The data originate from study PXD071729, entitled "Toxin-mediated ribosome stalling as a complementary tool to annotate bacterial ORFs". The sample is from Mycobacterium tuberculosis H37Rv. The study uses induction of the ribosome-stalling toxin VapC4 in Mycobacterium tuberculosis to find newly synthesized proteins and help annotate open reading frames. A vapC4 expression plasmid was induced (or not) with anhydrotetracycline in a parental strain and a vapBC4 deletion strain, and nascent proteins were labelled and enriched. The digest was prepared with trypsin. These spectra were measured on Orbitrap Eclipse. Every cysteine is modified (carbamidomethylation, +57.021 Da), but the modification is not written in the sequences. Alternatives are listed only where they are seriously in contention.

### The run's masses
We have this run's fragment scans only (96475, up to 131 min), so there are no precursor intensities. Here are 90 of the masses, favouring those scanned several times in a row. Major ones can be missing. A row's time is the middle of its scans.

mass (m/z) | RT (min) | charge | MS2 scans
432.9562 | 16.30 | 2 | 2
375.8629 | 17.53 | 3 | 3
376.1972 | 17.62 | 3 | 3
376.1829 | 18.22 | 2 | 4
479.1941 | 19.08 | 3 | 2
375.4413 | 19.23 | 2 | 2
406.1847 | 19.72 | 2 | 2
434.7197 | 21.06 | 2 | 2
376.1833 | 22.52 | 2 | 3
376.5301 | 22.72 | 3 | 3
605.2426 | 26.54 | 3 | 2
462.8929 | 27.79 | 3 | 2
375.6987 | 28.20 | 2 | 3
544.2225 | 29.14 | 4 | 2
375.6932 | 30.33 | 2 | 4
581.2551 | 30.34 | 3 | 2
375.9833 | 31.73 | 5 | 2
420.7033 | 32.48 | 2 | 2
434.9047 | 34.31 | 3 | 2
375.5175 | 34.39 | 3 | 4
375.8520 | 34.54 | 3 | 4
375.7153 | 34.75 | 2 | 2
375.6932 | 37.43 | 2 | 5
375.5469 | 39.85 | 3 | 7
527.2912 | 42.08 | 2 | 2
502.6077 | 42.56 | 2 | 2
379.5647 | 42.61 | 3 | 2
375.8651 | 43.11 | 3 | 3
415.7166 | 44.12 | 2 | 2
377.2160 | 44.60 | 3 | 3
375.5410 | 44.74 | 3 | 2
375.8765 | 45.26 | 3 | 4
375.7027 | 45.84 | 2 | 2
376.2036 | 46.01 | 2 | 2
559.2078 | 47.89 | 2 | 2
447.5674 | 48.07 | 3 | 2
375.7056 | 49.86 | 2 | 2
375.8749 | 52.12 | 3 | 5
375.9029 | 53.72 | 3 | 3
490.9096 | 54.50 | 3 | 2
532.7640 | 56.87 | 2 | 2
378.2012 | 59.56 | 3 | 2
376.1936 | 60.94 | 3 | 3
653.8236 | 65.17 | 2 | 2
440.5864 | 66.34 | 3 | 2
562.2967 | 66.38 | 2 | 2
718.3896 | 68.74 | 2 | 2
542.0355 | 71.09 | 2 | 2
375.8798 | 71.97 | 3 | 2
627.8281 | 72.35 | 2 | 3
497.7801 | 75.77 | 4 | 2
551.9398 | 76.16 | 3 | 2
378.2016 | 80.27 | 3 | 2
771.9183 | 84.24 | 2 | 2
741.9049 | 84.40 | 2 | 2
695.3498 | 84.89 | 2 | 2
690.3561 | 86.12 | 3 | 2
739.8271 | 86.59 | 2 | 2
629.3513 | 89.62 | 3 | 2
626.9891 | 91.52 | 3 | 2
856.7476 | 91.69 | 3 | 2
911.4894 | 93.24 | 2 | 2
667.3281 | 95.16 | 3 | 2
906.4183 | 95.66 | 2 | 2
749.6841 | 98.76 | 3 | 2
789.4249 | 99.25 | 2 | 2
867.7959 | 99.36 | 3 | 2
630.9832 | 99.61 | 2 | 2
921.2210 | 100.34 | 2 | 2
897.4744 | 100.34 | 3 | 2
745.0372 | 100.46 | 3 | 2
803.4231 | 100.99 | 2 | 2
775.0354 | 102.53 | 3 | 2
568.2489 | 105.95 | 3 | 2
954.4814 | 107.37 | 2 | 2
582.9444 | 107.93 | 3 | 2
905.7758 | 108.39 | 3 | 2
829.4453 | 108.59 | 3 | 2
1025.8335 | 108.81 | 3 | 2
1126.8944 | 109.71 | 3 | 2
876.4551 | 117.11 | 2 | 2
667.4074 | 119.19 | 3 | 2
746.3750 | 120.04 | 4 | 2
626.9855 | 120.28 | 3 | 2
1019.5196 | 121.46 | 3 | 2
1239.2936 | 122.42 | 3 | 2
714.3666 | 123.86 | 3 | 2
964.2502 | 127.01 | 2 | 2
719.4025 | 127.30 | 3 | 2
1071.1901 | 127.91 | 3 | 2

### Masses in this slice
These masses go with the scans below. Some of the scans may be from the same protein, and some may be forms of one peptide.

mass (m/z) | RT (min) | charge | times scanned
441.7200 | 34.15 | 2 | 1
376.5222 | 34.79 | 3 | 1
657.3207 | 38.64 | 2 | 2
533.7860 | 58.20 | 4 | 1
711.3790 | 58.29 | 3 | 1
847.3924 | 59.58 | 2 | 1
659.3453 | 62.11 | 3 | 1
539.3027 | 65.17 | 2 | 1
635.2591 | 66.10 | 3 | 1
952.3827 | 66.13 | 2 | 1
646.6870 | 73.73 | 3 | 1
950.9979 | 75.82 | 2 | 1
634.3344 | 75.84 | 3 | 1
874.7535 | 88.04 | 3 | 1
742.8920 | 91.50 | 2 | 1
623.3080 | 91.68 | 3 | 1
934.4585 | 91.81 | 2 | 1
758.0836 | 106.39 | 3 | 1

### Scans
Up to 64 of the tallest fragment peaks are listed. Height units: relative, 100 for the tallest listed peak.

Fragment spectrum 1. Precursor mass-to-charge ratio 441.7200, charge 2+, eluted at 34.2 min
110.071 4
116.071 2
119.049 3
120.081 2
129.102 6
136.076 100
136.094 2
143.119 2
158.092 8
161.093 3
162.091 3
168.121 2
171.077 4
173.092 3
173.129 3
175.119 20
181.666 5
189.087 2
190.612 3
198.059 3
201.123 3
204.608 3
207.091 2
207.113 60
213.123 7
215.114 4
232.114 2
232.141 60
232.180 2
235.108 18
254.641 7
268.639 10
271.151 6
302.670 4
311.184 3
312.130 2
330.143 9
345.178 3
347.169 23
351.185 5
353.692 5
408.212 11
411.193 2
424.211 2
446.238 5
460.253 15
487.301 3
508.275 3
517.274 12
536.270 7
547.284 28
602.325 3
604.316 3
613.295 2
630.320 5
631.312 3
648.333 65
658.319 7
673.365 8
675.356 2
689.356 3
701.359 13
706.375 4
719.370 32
Ion assignments:
mz,ion
175.12,y1 +R
232.14,y2 +G
347.17,y3 +D
460.25,y4 +I
547.28,y5 +S
648.33,y6 +T
719.37,y7 +A
235.11,b2 +YA
536.27,b5 +TSI
158.09,y1-NH3
215.11,y2-NH3
330.14,y3-NH3
630.32,y6-H2O
631.31,y6-NH3
701.36,y7-H2O
351.19,y7-H2O++
207.11,a2
508.28,a5
161.09,int. TS-CO
171.08,int. TS-H2O
173.09,int. AT
173.13,int. SI-CO
189.09,int. TS
201.12,int. SI
136.08,imm Y
Likeliest peptide: YATSIDGR
Confidence: very strong
From: Riboflavin biosynthesis protein RibD (ribD, P9WPH1)
Probably co-isolated: NRHQLGVAVGDR, 3+, precursor 441.24. Ions: b2 271.15, b3 408.21, y4 446.24, y5 517.27, y7 673.37, b6 706.38

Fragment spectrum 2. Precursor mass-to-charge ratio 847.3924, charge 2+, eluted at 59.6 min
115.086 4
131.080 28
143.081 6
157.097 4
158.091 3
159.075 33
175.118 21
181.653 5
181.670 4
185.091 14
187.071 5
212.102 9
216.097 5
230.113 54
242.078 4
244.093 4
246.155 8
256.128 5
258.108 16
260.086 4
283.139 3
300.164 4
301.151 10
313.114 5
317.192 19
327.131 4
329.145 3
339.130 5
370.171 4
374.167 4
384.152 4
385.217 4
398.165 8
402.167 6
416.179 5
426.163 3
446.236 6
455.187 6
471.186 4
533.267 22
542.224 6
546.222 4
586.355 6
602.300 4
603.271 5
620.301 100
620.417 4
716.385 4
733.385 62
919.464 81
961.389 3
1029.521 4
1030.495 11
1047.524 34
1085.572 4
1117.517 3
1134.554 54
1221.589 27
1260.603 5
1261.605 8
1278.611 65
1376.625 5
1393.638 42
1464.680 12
Ion assignments:
mz,ion
175.12,y1 +R
246.16,y2 +A
317.19,y3 +A
446.24,y4 +E
533.27,y5 +S
620.30,y6 +S
733.39,y7 +I
919.46,y8 +W
1047.52,y9 +Q
1134.55,y10 +S
1221.59,y11 +S
1278.61,y12 +G
1393.64,y13 +D
1464.68,y14 +A
159.08,b2 +SA
230.11,b3 +A
301.15,b4 +A
416.18,b5 +D
158.09,y1-NH3
300.16,y3-NH3
603.27,y6-NH3
1029.52,y9-H2O
1030.50,y9-NH3
1260.60,y12-H2O
212.10,b3-H2O
283.14,b4-H2O
398.17,b5-H2O
455.19,b6-H2O
542.22,b7-H2O
131.08,a2
115.09,int. AA-CO
143.08,int. AA
187.07,int. AD
216.10,int. SQ
242.08,int. DGS-H2O
244.09,int. ADG
258.11,int. AAD
260.09,int. DGS
329.15,int. AAAD
Likeliest peptide: SAAADGSSQWISSEAAR
Confidence: very strong
From: Riboflavin biosynthesis protein RibD (ribD, P9WPH1)

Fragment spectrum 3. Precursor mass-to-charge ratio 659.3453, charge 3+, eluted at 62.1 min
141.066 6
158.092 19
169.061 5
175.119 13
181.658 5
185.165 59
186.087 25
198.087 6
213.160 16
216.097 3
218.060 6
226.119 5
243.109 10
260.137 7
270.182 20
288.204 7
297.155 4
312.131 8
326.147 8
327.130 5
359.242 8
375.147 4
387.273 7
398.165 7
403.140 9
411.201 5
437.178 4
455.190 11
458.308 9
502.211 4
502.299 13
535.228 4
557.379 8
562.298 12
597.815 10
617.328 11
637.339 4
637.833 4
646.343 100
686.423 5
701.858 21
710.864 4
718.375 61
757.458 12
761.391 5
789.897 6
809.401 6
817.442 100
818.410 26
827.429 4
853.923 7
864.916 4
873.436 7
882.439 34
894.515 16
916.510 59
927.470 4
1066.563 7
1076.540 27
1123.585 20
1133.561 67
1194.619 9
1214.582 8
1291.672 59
Ion assignments:
mz,ion
175.12,y1 +R
288.20,y2 +L
359.24,y3 +A
458.31,y4 +V
557.38,y5 +V
686.42,y6 +E
757.46,y7 +A
894.52,y8 +H
1066.56,y10 +GD
1123.59,y11 +G
562.30,y11++
1194.62,y12 +A
597.82,y12++
1291.67,y13 +P
646.34,y13++
710.86,y14++ +E
761.39,y15++ +T
789.90,y16++ +G
818.41,y17++ +G
853.92,y18++ +A
882.44,y19++ +G
213.16,b2 +IV
270.18,b3 +G
809.40,b18++
158.09,y1-NH3
637.34,y13-H2O++
637.83,y13-NH3++
701.86,y14-H2O++
873.44,y19-H2O++
185.17,a2
198.09,int. GGT-H2O
216.10,int. GGT
226.12,int. PAG
398.17,int. PAGGD
535.23,int. PAGGDH
Likeliest peptide: IVGAGGTEPAGGDHAEVVALR
Confidence: very strong
From: Riboflavin biosynthesis protein RibD (ribD, P9WPH1)
Probably co-isolated: NAGCVVTDDVIR, 2+, precursor 659.83. Ions: b2 186.09, b3 243.11, y3 387.27, b4 403.14, b5 502.21, y4 502.30, y5 617.33, y6 718.38, y7 817.44, y8 916.51, y9 1076.54, y10 1133.56

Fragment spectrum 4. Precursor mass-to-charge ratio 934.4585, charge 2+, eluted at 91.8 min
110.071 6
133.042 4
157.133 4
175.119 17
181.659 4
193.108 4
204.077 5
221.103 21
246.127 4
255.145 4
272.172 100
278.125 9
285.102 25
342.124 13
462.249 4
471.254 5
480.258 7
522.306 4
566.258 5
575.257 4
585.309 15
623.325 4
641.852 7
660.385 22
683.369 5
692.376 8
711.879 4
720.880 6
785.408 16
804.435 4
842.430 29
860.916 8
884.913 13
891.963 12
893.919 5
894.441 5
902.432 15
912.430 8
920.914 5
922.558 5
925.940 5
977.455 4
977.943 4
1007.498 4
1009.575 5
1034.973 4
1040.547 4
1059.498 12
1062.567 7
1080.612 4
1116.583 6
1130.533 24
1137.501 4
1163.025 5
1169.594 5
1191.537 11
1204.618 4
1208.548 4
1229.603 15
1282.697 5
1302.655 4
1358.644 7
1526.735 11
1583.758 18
Ion assignments:
mz,ion
175.12,y1 +R
660.39,y6
1116.58,y10
1302.66,y11 +W
566.26,b5
1208.55,b10
925.94,precursor-NH3++
110.07,imm H
Likeliest peptide: AEIDHWQNVDPALFGR
Confidence: strong
From: Uncharacterized HIT-like protein Rv0759c (Rv0759c, P9WML3)
Probably co-isolated: M[Oxidation]HGPAEVAFTCELFSR, 2+, precursor 934.43. Ions: b2 285.10, b3 342.12, y4 522.31, y7 912.43, y8 1059.50, y9 1130.53, y10 1229.60, y11 1358.64, y13 1526.74, y14 1583.76

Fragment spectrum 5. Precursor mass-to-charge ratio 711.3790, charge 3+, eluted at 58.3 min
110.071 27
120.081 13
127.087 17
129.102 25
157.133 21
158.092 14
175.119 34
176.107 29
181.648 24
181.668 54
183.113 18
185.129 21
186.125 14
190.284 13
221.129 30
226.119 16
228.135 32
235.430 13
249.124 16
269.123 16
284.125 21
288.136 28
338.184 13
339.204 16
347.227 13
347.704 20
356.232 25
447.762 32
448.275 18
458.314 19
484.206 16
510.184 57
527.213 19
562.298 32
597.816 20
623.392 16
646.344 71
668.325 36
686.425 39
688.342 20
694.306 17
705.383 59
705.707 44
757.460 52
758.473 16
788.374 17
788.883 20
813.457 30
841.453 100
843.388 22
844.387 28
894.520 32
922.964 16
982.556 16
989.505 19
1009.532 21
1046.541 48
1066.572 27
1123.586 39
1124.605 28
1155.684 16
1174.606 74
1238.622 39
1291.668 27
Relative to scan 3, this peptide measures about 156.10 Da heavier. The peaks in common include that scan's y1, y4, y6, y7, y8, y12++, y13 and y13++.
Ion assignments:
mz,ion
175.12,y1 +R
458.31,y4 +VAL
686.43,y6 +EV
757.46,y7 +A
894.52,y8 +H
447.76,y8++
597.82,y12++
1291.67,y13 +P
646.34,y13++
841.45,b9
1009.53,b11 +PA
1066.57,b12 +G
1123.59,b13 +G
562.30,b13++
1238.62,b14 +D
688.34,b15++ +H
788.37,b17++ +AE
922.96,b20++ +VVA
158.09,y1-NH3
127.09,b2-NH3++
347.70,b8-H2O++
813.46,a9
705.38,precursor-H2O+++
705.71,precursor-NH3+++
157.13,int. AL-CO
185.13,int. AL
226.12,int. PAG
228.14,int. VGA
110.07,imm H
Likeliest peptide: RIVGAGGTEPAGGDHAEVVALR
Confidence: very strong
From: Riboflavin biosynthesis protein RibD (ribD, P9WPH1)

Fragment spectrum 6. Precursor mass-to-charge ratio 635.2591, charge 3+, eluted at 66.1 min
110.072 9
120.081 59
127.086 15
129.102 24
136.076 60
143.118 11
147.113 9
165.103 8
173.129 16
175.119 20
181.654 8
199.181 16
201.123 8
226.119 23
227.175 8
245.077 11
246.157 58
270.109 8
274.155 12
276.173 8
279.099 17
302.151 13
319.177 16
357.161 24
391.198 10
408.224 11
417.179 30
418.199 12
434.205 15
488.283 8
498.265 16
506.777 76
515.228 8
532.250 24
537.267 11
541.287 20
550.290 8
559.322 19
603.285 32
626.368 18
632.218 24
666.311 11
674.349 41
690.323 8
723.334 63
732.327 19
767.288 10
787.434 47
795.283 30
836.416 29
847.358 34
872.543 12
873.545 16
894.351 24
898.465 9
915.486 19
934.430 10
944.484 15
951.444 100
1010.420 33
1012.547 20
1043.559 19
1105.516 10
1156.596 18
Ion assignments:
mz,ion
175.12,y1 +R
246.16,y2 +A
532.25,y5 +NGD
603.29,y6 +A
302.15,y6++
732.33,y7 +E
847.36,y8 +D
1010.42,y9 +Y
357.16,b3 +CPV
632.22,b5 +CD
795.28,b6 +Y
894.35,b7 +V
515.23,y5-NH3
767.29,a6
136.08,imm Y
Likeliest peptide: CPVCDYVYDEANGDAR
Confidence: very strong
From: Rubredoxin (rubA, O05894)
Probably co-isolated: IGSPQIDAAIER, 2+, precursor 635.34. Ions: y4 488.28, y5 559.32, y6 674.35, y7 787.43, y8 915.49, y9 1012.55, y11 1156.60

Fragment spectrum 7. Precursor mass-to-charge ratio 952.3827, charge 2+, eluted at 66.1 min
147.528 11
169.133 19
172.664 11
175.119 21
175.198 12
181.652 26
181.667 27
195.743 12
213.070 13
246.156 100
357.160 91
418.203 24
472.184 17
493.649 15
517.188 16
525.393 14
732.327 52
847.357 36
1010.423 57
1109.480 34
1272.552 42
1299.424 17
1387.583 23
Same neutral mass as scan 6, at another charge and at about the same time. Recurring here: that scan's b3, y1, y2, y7, y8 and y9.
Ion assignments:
mz,ion
175.12,y1 +R
246.16,y2 +A
418.20,y4 +GD
732.33,y7 +EAN
847.36,y8 +D
1010.42,y9 +Y
1109.48,y10 +V
1272.55,y11 +Y
1387.58,y12 +D
357.16,b3 +CPV
517.19,b4 +C
472.18,int. PVCD
Likeliest peptide: CPVCDYVYDEANGDAR
Confidence: very strong
From: Rubredoxin (rubA, O05894)

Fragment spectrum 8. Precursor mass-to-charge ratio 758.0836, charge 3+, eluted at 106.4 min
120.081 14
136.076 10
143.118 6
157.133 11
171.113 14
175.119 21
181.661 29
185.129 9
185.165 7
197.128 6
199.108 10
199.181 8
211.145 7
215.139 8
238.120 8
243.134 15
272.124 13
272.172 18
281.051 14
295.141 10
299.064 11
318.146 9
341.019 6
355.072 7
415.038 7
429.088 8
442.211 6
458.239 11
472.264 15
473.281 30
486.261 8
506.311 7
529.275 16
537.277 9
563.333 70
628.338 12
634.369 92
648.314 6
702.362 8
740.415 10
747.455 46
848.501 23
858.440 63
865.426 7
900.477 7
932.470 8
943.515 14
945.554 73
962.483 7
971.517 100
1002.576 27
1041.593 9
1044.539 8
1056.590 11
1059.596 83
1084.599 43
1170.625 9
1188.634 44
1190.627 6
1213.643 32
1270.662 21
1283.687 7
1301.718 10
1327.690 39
Ion assignments:
mz,ion
175.12,y1 +R
506.31,y4 +AFL
563.33,y5 +G
634.37,y6 +A
747.46,y7 +L
848.50,y8 +T
945.55,y9 +P
473.28,y9++
1002.58,y10 +G
1059.60,y11 +G
1188.63,y12 +E
1301.72,y13 +L
185.13,b2 +AL
858.44,b8
971.52,b9 +L
486.26,b9++
1084.60,b10 +L
1213.64,b11 +E
1270.66,b12 +G
1327.69,b13 +G
1041.59,y11-H2O
1170.63,y12-H2O
157.13,a2
171.11,int. PT-CO
197.13,int. TL-H2O
199.11,int. PT
215.14,int. TL
243.13,int. LE
120.08,imm F
Likeliest peptide: ALSDRTDVLLEGGPTLAGAFLR
Confidence: very strong
From: Riboflavin biosynthesis protein RibD (ribD, P9WPH1)

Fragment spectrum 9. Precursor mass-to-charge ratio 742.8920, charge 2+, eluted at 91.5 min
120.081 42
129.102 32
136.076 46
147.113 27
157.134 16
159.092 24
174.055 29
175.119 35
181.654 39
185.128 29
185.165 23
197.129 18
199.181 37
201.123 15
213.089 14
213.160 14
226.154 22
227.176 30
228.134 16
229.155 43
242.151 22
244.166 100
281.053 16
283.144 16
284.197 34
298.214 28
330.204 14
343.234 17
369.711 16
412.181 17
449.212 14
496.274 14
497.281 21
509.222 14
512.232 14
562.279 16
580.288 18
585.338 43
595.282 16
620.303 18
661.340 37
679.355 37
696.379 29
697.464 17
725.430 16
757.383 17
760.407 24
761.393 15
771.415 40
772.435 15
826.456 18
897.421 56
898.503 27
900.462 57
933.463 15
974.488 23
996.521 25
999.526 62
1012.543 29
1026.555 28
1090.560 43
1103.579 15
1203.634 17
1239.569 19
Ion assignments:
mz,ion
175.12,y1 +R
585.34,y5
771.42,y6 +W
999.53,y8 +VE
159.09,imm W
Likeliest peptide: LGSEVVEWPVVDR
Confidence: strong
From: SnoaL-like domain-containing protein (Rv1439c, O06820)

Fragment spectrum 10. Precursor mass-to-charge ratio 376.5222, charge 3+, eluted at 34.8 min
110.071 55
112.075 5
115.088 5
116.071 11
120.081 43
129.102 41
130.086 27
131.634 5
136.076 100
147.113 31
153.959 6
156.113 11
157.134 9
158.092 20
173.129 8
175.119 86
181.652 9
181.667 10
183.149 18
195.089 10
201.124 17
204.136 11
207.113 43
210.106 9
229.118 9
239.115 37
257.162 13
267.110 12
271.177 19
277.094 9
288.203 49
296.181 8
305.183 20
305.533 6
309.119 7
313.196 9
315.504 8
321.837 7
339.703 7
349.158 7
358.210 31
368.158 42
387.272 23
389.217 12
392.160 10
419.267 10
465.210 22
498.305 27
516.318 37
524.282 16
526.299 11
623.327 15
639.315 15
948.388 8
Ion assignments:
mz,ion
175.12,y1 +R
288.20,y2 +L
387.27,y3 +V
516.32,y4 +E
239.12,b2 +TH
368.16,b3 +E
465.21,b4 +P
158.09,y1-NH3
271.18,y2-NH3
498.31,y4-H2O
110.07,imm H
Likeliest peptide: THEPM[Oxidation]EVLR
Confidence: very strong
From: Riboflavin biosynthesis protein RibD (ribD, P9WPH1)

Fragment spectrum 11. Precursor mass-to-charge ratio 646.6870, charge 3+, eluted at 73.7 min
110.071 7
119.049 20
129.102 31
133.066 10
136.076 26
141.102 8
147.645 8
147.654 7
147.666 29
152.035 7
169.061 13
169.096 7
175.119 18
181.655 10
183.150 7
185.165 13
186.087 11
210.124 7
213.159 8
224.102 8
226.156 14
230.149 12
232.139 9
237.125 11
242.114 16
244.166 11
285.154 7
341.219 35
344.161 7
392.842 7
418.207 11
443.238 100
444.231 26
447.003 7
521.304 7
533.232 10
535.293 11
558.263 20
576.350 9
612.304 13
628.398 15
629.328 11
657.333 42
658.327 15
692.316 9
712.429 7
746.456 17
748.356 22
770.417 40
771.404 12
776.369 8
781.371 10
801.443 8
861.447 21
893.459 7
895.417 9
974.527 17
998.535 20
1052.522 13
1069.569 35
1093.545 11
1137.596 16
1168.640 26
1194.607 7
Ion assignments:
mz,ion
175.12,y1 +R
232.14,y2 +G
443.24,y4 +PN
558.26,y5 +D
657.33,y6 +V
770.42,y7 +I
998.54,b10
1069.57,b11 +A
535.29,b11++
1168.64,b12 +V
242.11,b3-H2O
341.22,int. GAVI
576.35,int. PKPPVG
136.08,imm Y
Likeliest peptide: GTTYPKPPVGAVIVDPNGR
Confidence: strong
From: Riboflavin biosynthesis protein RibD (ribD, P9WPH1)
Probably co-isolated: GQVVTKPGTTTPHTEFEGQVYILSKDEGGR, 5+, precursor 647.13. Ions: b2 186.09, b3 285.15, y4 418.21, y5 533.23, y7 748.36, y8 861.45, y9 974.53, y10 1137.60

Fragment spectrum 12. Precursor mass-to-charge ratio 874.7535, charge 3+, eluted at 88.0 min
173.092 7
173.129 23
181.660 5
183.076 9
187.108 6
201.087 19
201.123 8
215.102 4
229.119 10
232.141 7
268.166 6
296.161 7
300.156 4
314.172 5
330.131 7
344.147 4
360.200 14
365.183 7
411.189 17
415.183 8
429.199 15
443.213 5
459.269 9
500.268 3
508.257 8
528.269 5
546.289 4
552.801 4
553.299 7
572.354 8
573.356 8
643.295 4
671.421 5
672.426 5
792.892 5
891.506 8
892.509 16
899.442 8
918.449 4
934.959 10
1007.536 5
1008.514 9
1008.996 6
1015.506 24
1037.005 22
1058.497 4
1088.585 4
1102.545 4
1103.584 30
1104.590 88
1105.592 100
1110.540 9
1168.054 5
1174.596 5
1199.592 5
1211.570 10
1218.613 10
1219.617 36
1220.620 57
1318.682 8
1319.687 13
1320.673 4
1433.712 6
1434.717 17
Ion assignments:
mz,ion
546.29,y5
918.45,y9
1015.51,y10 +P
508.26,y10++
1102.55,y11 +S
1199.59,y12 +P
792.89,y15++ +DRN
899.44,y17++ +NV
934.96,y18++ +A
1037.01,y20++ +GF
1110.54,y21++ +F
1168.05,y22++ +D
1211.57,y23++ +S
201.12,b2 +SL
173.13,a2
Likeliest peptide: SLSDFGFANVDRNPSPGSLDEAQAK
Confidence: very strong
From: Uncharacterized HIT-like protein Rv0759c (Rv0759c, P9WML3)
Probably co-isolated: EAIDVDPDGYVLVQGR, 2+, precursor 873.44. Ions: b2 201.09, y2 232.14, b3 314.17, y3 360.20, b4 429.20, y4 459.27, b5 528.27, y5 572.35, b6 643.30, y6 671.42, y8 891.51, y10 1103.58, y11 1218.61

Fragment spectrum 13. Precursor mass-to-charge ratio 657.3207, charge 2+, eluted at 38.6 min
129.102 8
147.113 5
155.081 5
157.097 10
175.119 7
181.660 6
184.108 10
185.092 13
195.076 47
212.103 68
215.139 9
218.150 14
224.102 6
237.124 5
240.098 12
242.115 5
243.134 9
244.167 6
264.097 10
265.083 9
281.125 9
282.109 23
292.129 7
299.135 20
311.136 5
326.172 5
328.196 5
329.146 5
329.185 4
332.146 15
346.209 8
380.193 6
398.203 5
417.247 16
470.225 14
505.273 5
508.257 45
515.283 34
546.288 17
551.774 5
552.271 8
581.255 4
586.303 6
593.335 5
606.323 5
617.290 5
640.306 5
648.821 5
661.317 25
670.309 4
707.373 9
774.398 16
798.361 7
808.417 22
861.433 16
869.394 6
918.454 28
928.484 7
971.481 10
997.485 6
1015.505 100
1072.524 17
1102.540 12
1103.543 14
Compared with scan 12, this peptide measures about 1308.61 Da lighter. The peaks in common include scan 12's y5, y9, y10, y10++ and y11.
Ion assignments:
mz,ion
147.11,y1 +K
218.15,y2 +A
346.21,y3 +Q
417.25,y4 +A
546.29,y5 +E
661.32,y6 +D
774.40,y7 +L
861.43,y8 +S
918.45,y9 +G
1015.51,y10 +P
508.26,y10++
1102.54,y11 +S
551.77,y11++
212.10,b2 +NP
299.14,b3 +S
129.10,y1-H2O
328.20,y3-H2O
329.19,y3-NH3
195.08,b2-NH3
281.13,b3-H2O
282.11,b3-NH3
184.11,a2
155.08,int. PG
157.10,int. PS-CO
185.09,int. PS
224.10,int. SPG-H2O
242.12,int. SPG
311.14,int. EAQ-H2O
329.15,int. EAQ
470.23,int. PGSLD
1103.54,y11 iso1
Likeliest peptide: NPSPGSLDEAQAK
Confidence: very strong
From: Uncharacterized HIT-like protein Rv0759c (Rv0759c, P9WML3)
Probably co-isolated: IETYTTTTTGAR, 2+, precursor 657.83. Ions: y1 175.12, b2 243.13, y5 505.27, y6 606.32, y7 707.37, y8 808.42, y9 971.48, y10 1072.52

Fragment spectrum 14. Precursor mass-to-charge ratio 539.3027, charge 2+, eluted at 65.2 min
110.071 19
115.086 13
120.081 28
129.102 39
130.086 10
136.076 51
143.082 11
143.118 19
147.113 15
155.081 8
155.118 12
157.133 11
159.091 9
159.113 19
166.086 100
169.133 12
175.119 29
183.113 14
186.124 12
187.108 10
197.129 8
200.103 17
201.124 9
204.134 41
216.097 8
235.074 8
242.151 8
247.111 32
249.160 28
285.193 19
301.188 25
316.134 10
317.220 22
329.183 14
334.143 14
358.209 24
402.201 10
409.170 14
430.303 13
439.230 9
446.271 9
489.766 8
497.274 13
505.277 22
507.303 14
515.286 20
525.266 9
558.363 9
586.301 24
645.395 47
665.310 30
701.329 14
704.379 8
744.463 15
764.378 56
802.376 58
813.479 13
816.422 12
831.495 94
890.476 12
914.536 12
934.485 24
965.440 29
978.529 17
Ion assignments:
mz,ion
147.11,y1 +K
204.13,y2 +G
317.22,y3 +I
430.30,y4 +L
558.36,y5 +Q
645.40,y6 +S
744.46,y7 +V
831.50,y8 +S
978.53,y9 +M[Oxidation]
489.77,y9++
247.11,b2 +VM[Oxidation]
334.14,b3 +S
129.10,y1-H2O
130.09,y1-NH3
186.12,y2-H2O
187.11,y2-NH3
813.48,y8-H2O
914.54,y9-CH4SO
183.11,b2-CH4SO
316.13,b3-H2O
507.30,precursor-CH4SO++
329.18,int. SQL
402.20,int. SVSQ
Likeliest peptide: VM[Oxidation]SVSQLIGK
Confidence: very strong
From: Uncharacterized HIT-like protein Rv0759c (Rv0759c, P9WML3)
Probably co-isolated: IYTDFTYR, 2+, precursor 539.76. Ions: y1 175.12, y3 439.23, y4 586.30, y5 701.33, y6 802.38, y7 965.44

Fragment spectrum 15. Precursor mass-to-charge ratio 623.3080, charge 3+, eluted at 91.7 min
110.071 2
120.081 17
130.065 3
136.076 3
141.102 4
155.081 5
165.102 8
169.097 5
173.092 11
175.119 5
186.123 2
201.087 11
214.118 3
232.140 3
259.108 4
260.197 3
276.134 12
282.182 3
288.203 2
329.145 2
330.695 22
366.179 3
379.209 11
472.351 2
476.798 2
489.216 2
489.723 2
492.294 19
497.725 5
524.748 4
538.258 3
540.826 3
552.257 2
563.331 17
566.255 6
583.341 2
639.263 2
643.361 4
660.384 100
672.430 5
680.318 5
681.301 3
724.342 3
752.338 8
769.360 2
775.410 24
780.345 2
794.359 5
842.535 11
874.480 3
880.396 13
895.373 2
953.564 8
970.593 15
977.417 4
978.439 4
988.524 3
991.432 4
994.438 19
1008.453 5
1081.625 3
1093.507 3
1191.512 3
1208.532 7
The same neutral mass as scan 4, at another charge and at about the same time. Shared peaks include scan 4's b5, b10, y1 and y6.
Ion assignments:
mz,ion
175.12,y1 +R
232.14,y2 +G
379.21,y3 +F
492.29,y4 +L
563.33,y5 +A
660.38,y6 +P
330.70,y6++
775.41,y7 +D
874.48,y8 +V
988.52,y9 +N
201.09,b2 +AE
566.26,b5 +IDH
752.34,b6 +W
880.40,b7 +Q
994.44,b8 +N
497.73,b8++
1093.51,b9 +V
1208.53,b10 +D
643.36,y6-NH3
769.36,y13-NH3++
977.42,b8-NH3
538.26,b9-H2O++
1191.51,b10-NH3
173.09,a2
724.34,a6
141.10,int. PA-CO
169.10,int. PA
186.12,int. NV-CO
214.12,int. NV
282.18,int. PAL
329.15,int. NVD
366.18,int. IDH
552.26,int. IDHW
110.07,imm H
120.08,imm F
Likeliest peptide: AEIDHWQNVDPALFGR
Confidence: very strong
From: Uncharacterized HIT-like protein Rv0759c (Rv0759c, P9WML3)
Probably co-isolated: FQQGLAELVIK, 2+, precursor 623.36. Ions: y2 260.20, b2 276.13, y4 472.35, y6 672.43, y8 842.54, y9 970.59

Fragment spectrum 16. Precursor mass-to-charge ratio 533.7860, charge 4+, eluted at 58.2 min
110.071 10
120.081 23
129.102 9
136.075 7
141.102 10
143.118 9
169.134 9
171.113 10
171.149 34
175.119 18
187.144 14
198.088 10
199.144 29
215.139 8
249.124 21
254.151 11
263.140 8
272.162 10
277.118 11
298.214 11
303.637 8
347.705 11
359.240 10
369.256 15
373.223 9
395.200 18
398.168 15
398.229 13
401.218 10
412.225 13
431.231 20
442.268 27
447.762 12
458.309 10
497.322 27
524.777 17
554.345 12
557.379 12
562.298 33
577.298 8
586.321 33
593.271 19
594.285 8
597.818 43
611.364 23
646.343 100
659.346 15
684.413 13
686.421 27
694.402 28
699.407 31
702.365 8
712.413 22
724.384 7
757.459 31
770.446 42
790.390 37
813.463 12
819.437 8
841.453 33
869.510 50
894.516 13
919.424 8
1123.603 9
Same neutral mass as scan 5, in a different charge state and at about the same time. Shared peaks include scan 5's y1, y4, y6, y7, y8, y8++, y12++ and y13++.
Ion assignments:
mz,ion
175.12,y1 +R
359.24,y3 +AL
458.31,y4 +V
557.38,y5 +V
686.42,y6 +E
757.46,y7 +A
894.52,y8 +H
447.76,y8++
597.82,y12++
646.34,y13++ +P
431.23,y13+++
659.35,y21+++
497.32,b5
554.35,b6 +G
611.36,b7 +G
712.41,b8 +T
841.45,b9 +E
562.30,b13++
694.40,b8-H2O
347.71,b8-H2O++
412.23,b9-H2O++
524.78,b12-H2O++
684.41,a8
813.46,a9
143.12,int. VA-CO
171.11,int. VA
171.15,int. VV-CO
199.14,int. VV
398.17,int. PAGGD
110.07,imm H
Likeliest peptide: RIVGAGGTEPAGGDHAEVVALR
Confidence: very strong
From: Riboflavin biosynthesis protein RibD (ribD, P9WPH1)

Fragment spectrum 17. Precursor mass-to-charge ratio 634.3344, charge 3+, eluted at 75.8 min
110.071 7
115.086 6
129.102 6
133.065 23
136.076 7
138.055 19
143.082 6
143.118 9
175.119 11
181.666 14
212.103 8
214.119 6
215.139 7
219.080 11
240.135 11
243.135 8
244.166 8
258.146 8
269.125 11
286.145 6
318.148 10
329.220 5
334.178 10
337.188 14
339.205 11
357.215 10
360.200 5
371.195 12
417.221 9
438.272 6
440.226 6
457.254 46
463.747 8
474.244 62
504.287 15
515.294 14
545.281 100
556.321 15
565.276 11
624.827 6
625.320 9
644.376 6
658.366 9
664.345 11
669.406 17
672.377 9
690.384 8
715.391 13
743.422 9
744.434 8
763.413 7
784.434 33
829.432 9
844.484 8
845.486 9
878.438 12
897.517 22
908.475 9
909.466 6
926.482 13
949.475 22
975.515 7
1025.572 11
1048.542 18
Ion assignments:
mz,ion
175.12,y1 +R
360.20,y4 +GAG
417.22,y5 +G
474.24,y6 +G
545.28,y7 +A
658.37,y8 +I
715.39,y9 +G
829.43,y10 +N
926.48,y11 +P
463.75,y11++
258.15,b3 +VGT
357.22,b4 +V
690.38,b7 +VYA
975.52,b10 +VAD
909.47,y11-NH3
240.14,b3-H2O
339.21,b4-H2O
438.27,b5-H2O
672.38,b7-H2O
129.10,a2
329.22,a4
269.13,int. PNG
334.18,int. VYA
136.08,imm Y
Likeliest peptide: VGTVVYAVADPNGIAGGGAGR
Confidence: very strong
From: Riboflavin biosynthesis protein RibD (ribD, P9WPH1)
Probably co-isolated: AM[Oxidation]VADVVGEFGR, 2+, precursor 633.81. Ions: b2 219.08, b3 318.15, y5 565.28, y6 664.35, y7 763.41, y8 878.44, y9 949.48, y10 1048.54

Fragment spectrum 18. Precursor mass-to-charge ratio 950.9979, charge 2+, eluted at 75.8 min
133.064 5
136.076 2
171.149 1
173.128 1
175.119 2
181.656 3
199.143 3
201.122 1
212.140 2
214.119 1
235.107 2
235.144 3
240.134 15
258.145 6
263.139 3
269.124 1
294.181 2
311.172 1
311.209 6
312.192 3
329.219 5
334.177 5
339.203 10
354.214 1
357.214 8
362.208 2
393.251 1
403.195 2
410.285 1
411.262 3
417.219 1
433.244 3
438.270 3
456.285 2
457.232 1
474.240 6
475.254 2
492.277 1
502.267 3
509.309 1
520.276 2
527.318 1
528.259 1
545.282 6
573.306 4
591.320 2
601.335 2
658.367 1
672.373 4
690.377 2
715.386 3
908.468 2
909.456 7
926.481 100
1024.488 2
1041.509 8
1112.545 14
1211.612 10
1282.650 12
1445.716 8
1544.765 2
The same neutral mass as scan 17, in a different charge state and at about the same time. The peaks in common include scan 17's b7, y1, y5, y6, y7, y8, y9 and y11.
Ion assignments:
mz,ion
175.12,y1 +R
417.22,y5
474.24,y6 +G
545.28,y7 +A
658.37,y8 +I
715.39,y9 +G
926.48,y11 +PN
1041.51,y12 +D
1112.55,y13 +A
1211.61,y14 +V
1282.65,y15 +A
1445.72,y16 +Y
1544.77,y17 +V
258.15,b3 +VGT
357.21,b4 +V
456.29,b5 +V
690.38,b7 +YA
528.26,y7-NH3
909.46,y11-NH3
1024.49,y12-NH3
240.13,b3-H2O
339.20,b4-H2O
438.27,b5-H2O
601.34,b6-H2O
672.37,b7-H2O
329.22,a4
171.15,int. VV-CO
173.13,int. TV-CO
199.14,int. VV
201.12,int. TV
235.11,int. YA
235.14,int. VY-CO
263.14,int. VY
269.12,int. PNG
334.18,int. VYA
362.21,int. VVY
433.24,int. VVYA
136.08,imm Y
Likeliest peptide: VGTVVYAVADPNGIAGGGAGR
Confidence: very strong
From: Riboflavin biosynthesis protein RibD (ribD, P9WPH1)

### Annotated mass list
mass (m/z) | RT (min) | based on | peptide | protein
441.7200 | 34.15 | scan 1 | YATSIDGR | ribD
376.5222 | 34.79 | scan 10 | THEPM[Oxidation]EVLR | ribD
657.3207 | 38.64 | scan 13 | NPSPGSLDEAQAK | Rv0759c
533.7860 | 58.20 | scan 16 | RIVGAGGTEPAGGDHAEVVALR | ribD
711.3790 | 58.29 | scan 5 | RIVGAGGTEPAGGDHAEVVALR | ribD
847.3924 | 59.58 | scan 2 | SAAADGSSQWISSEAAR | ribD
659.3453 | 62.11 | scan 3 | IVGAGGTEPAGGDHAEVVALR | ribD
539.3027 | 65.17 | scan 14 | VM[Oxidation]SVSQLIGK | Rv0759c
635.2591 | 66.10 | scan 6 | CPVCDYVYDEANGDAR | rubA
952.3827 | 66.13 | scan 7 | CPVCDYVYDEANGDAR | rubA
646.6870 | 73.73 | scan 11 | GTTYPKPPVGAVIVDPNGR | ribD
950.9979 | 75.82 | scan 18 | VGTVVYAVADPNGIAGGGAGR | ribD
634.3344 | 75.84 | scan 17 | VGTVVYAVADPNGIAGGGAGR | ribD
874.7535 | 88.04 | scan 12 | SLSDFGFANVDRNPSPGSLDEAQAK | Rv0759c
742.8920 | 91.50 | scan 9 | LGSEVVEWPVVDR | SnoaL-like domain-containing protein (O06820)
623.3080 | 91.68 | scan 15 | AEIDHWQNVDPALFGR | Rv0759c
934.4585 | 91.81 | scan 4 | AEIDHWQNVDPALFGR | Rv0759c
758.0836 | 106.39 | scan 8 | ALSDRTDVLLEGGPTLAGAFLR | ribD

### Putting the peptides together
- Scans 1, 2, 3, 5, 8, 10, 11, 16, 17 and 18: 8 peptides of Riboflavin biosynthesis protein RibD (ribD, P9WPH1). These scans cover residues 25-64, 100-120, 160-184 and 253-283 of its 339 residues.
- Scans 4, 12, 13, 14 and 15: 4 peptides of Uncharacterized HIT-like protein Rv0759c (Rv0759c, P9WML3). These scans cover residues 43-68 and 100-124 of its 133 residues.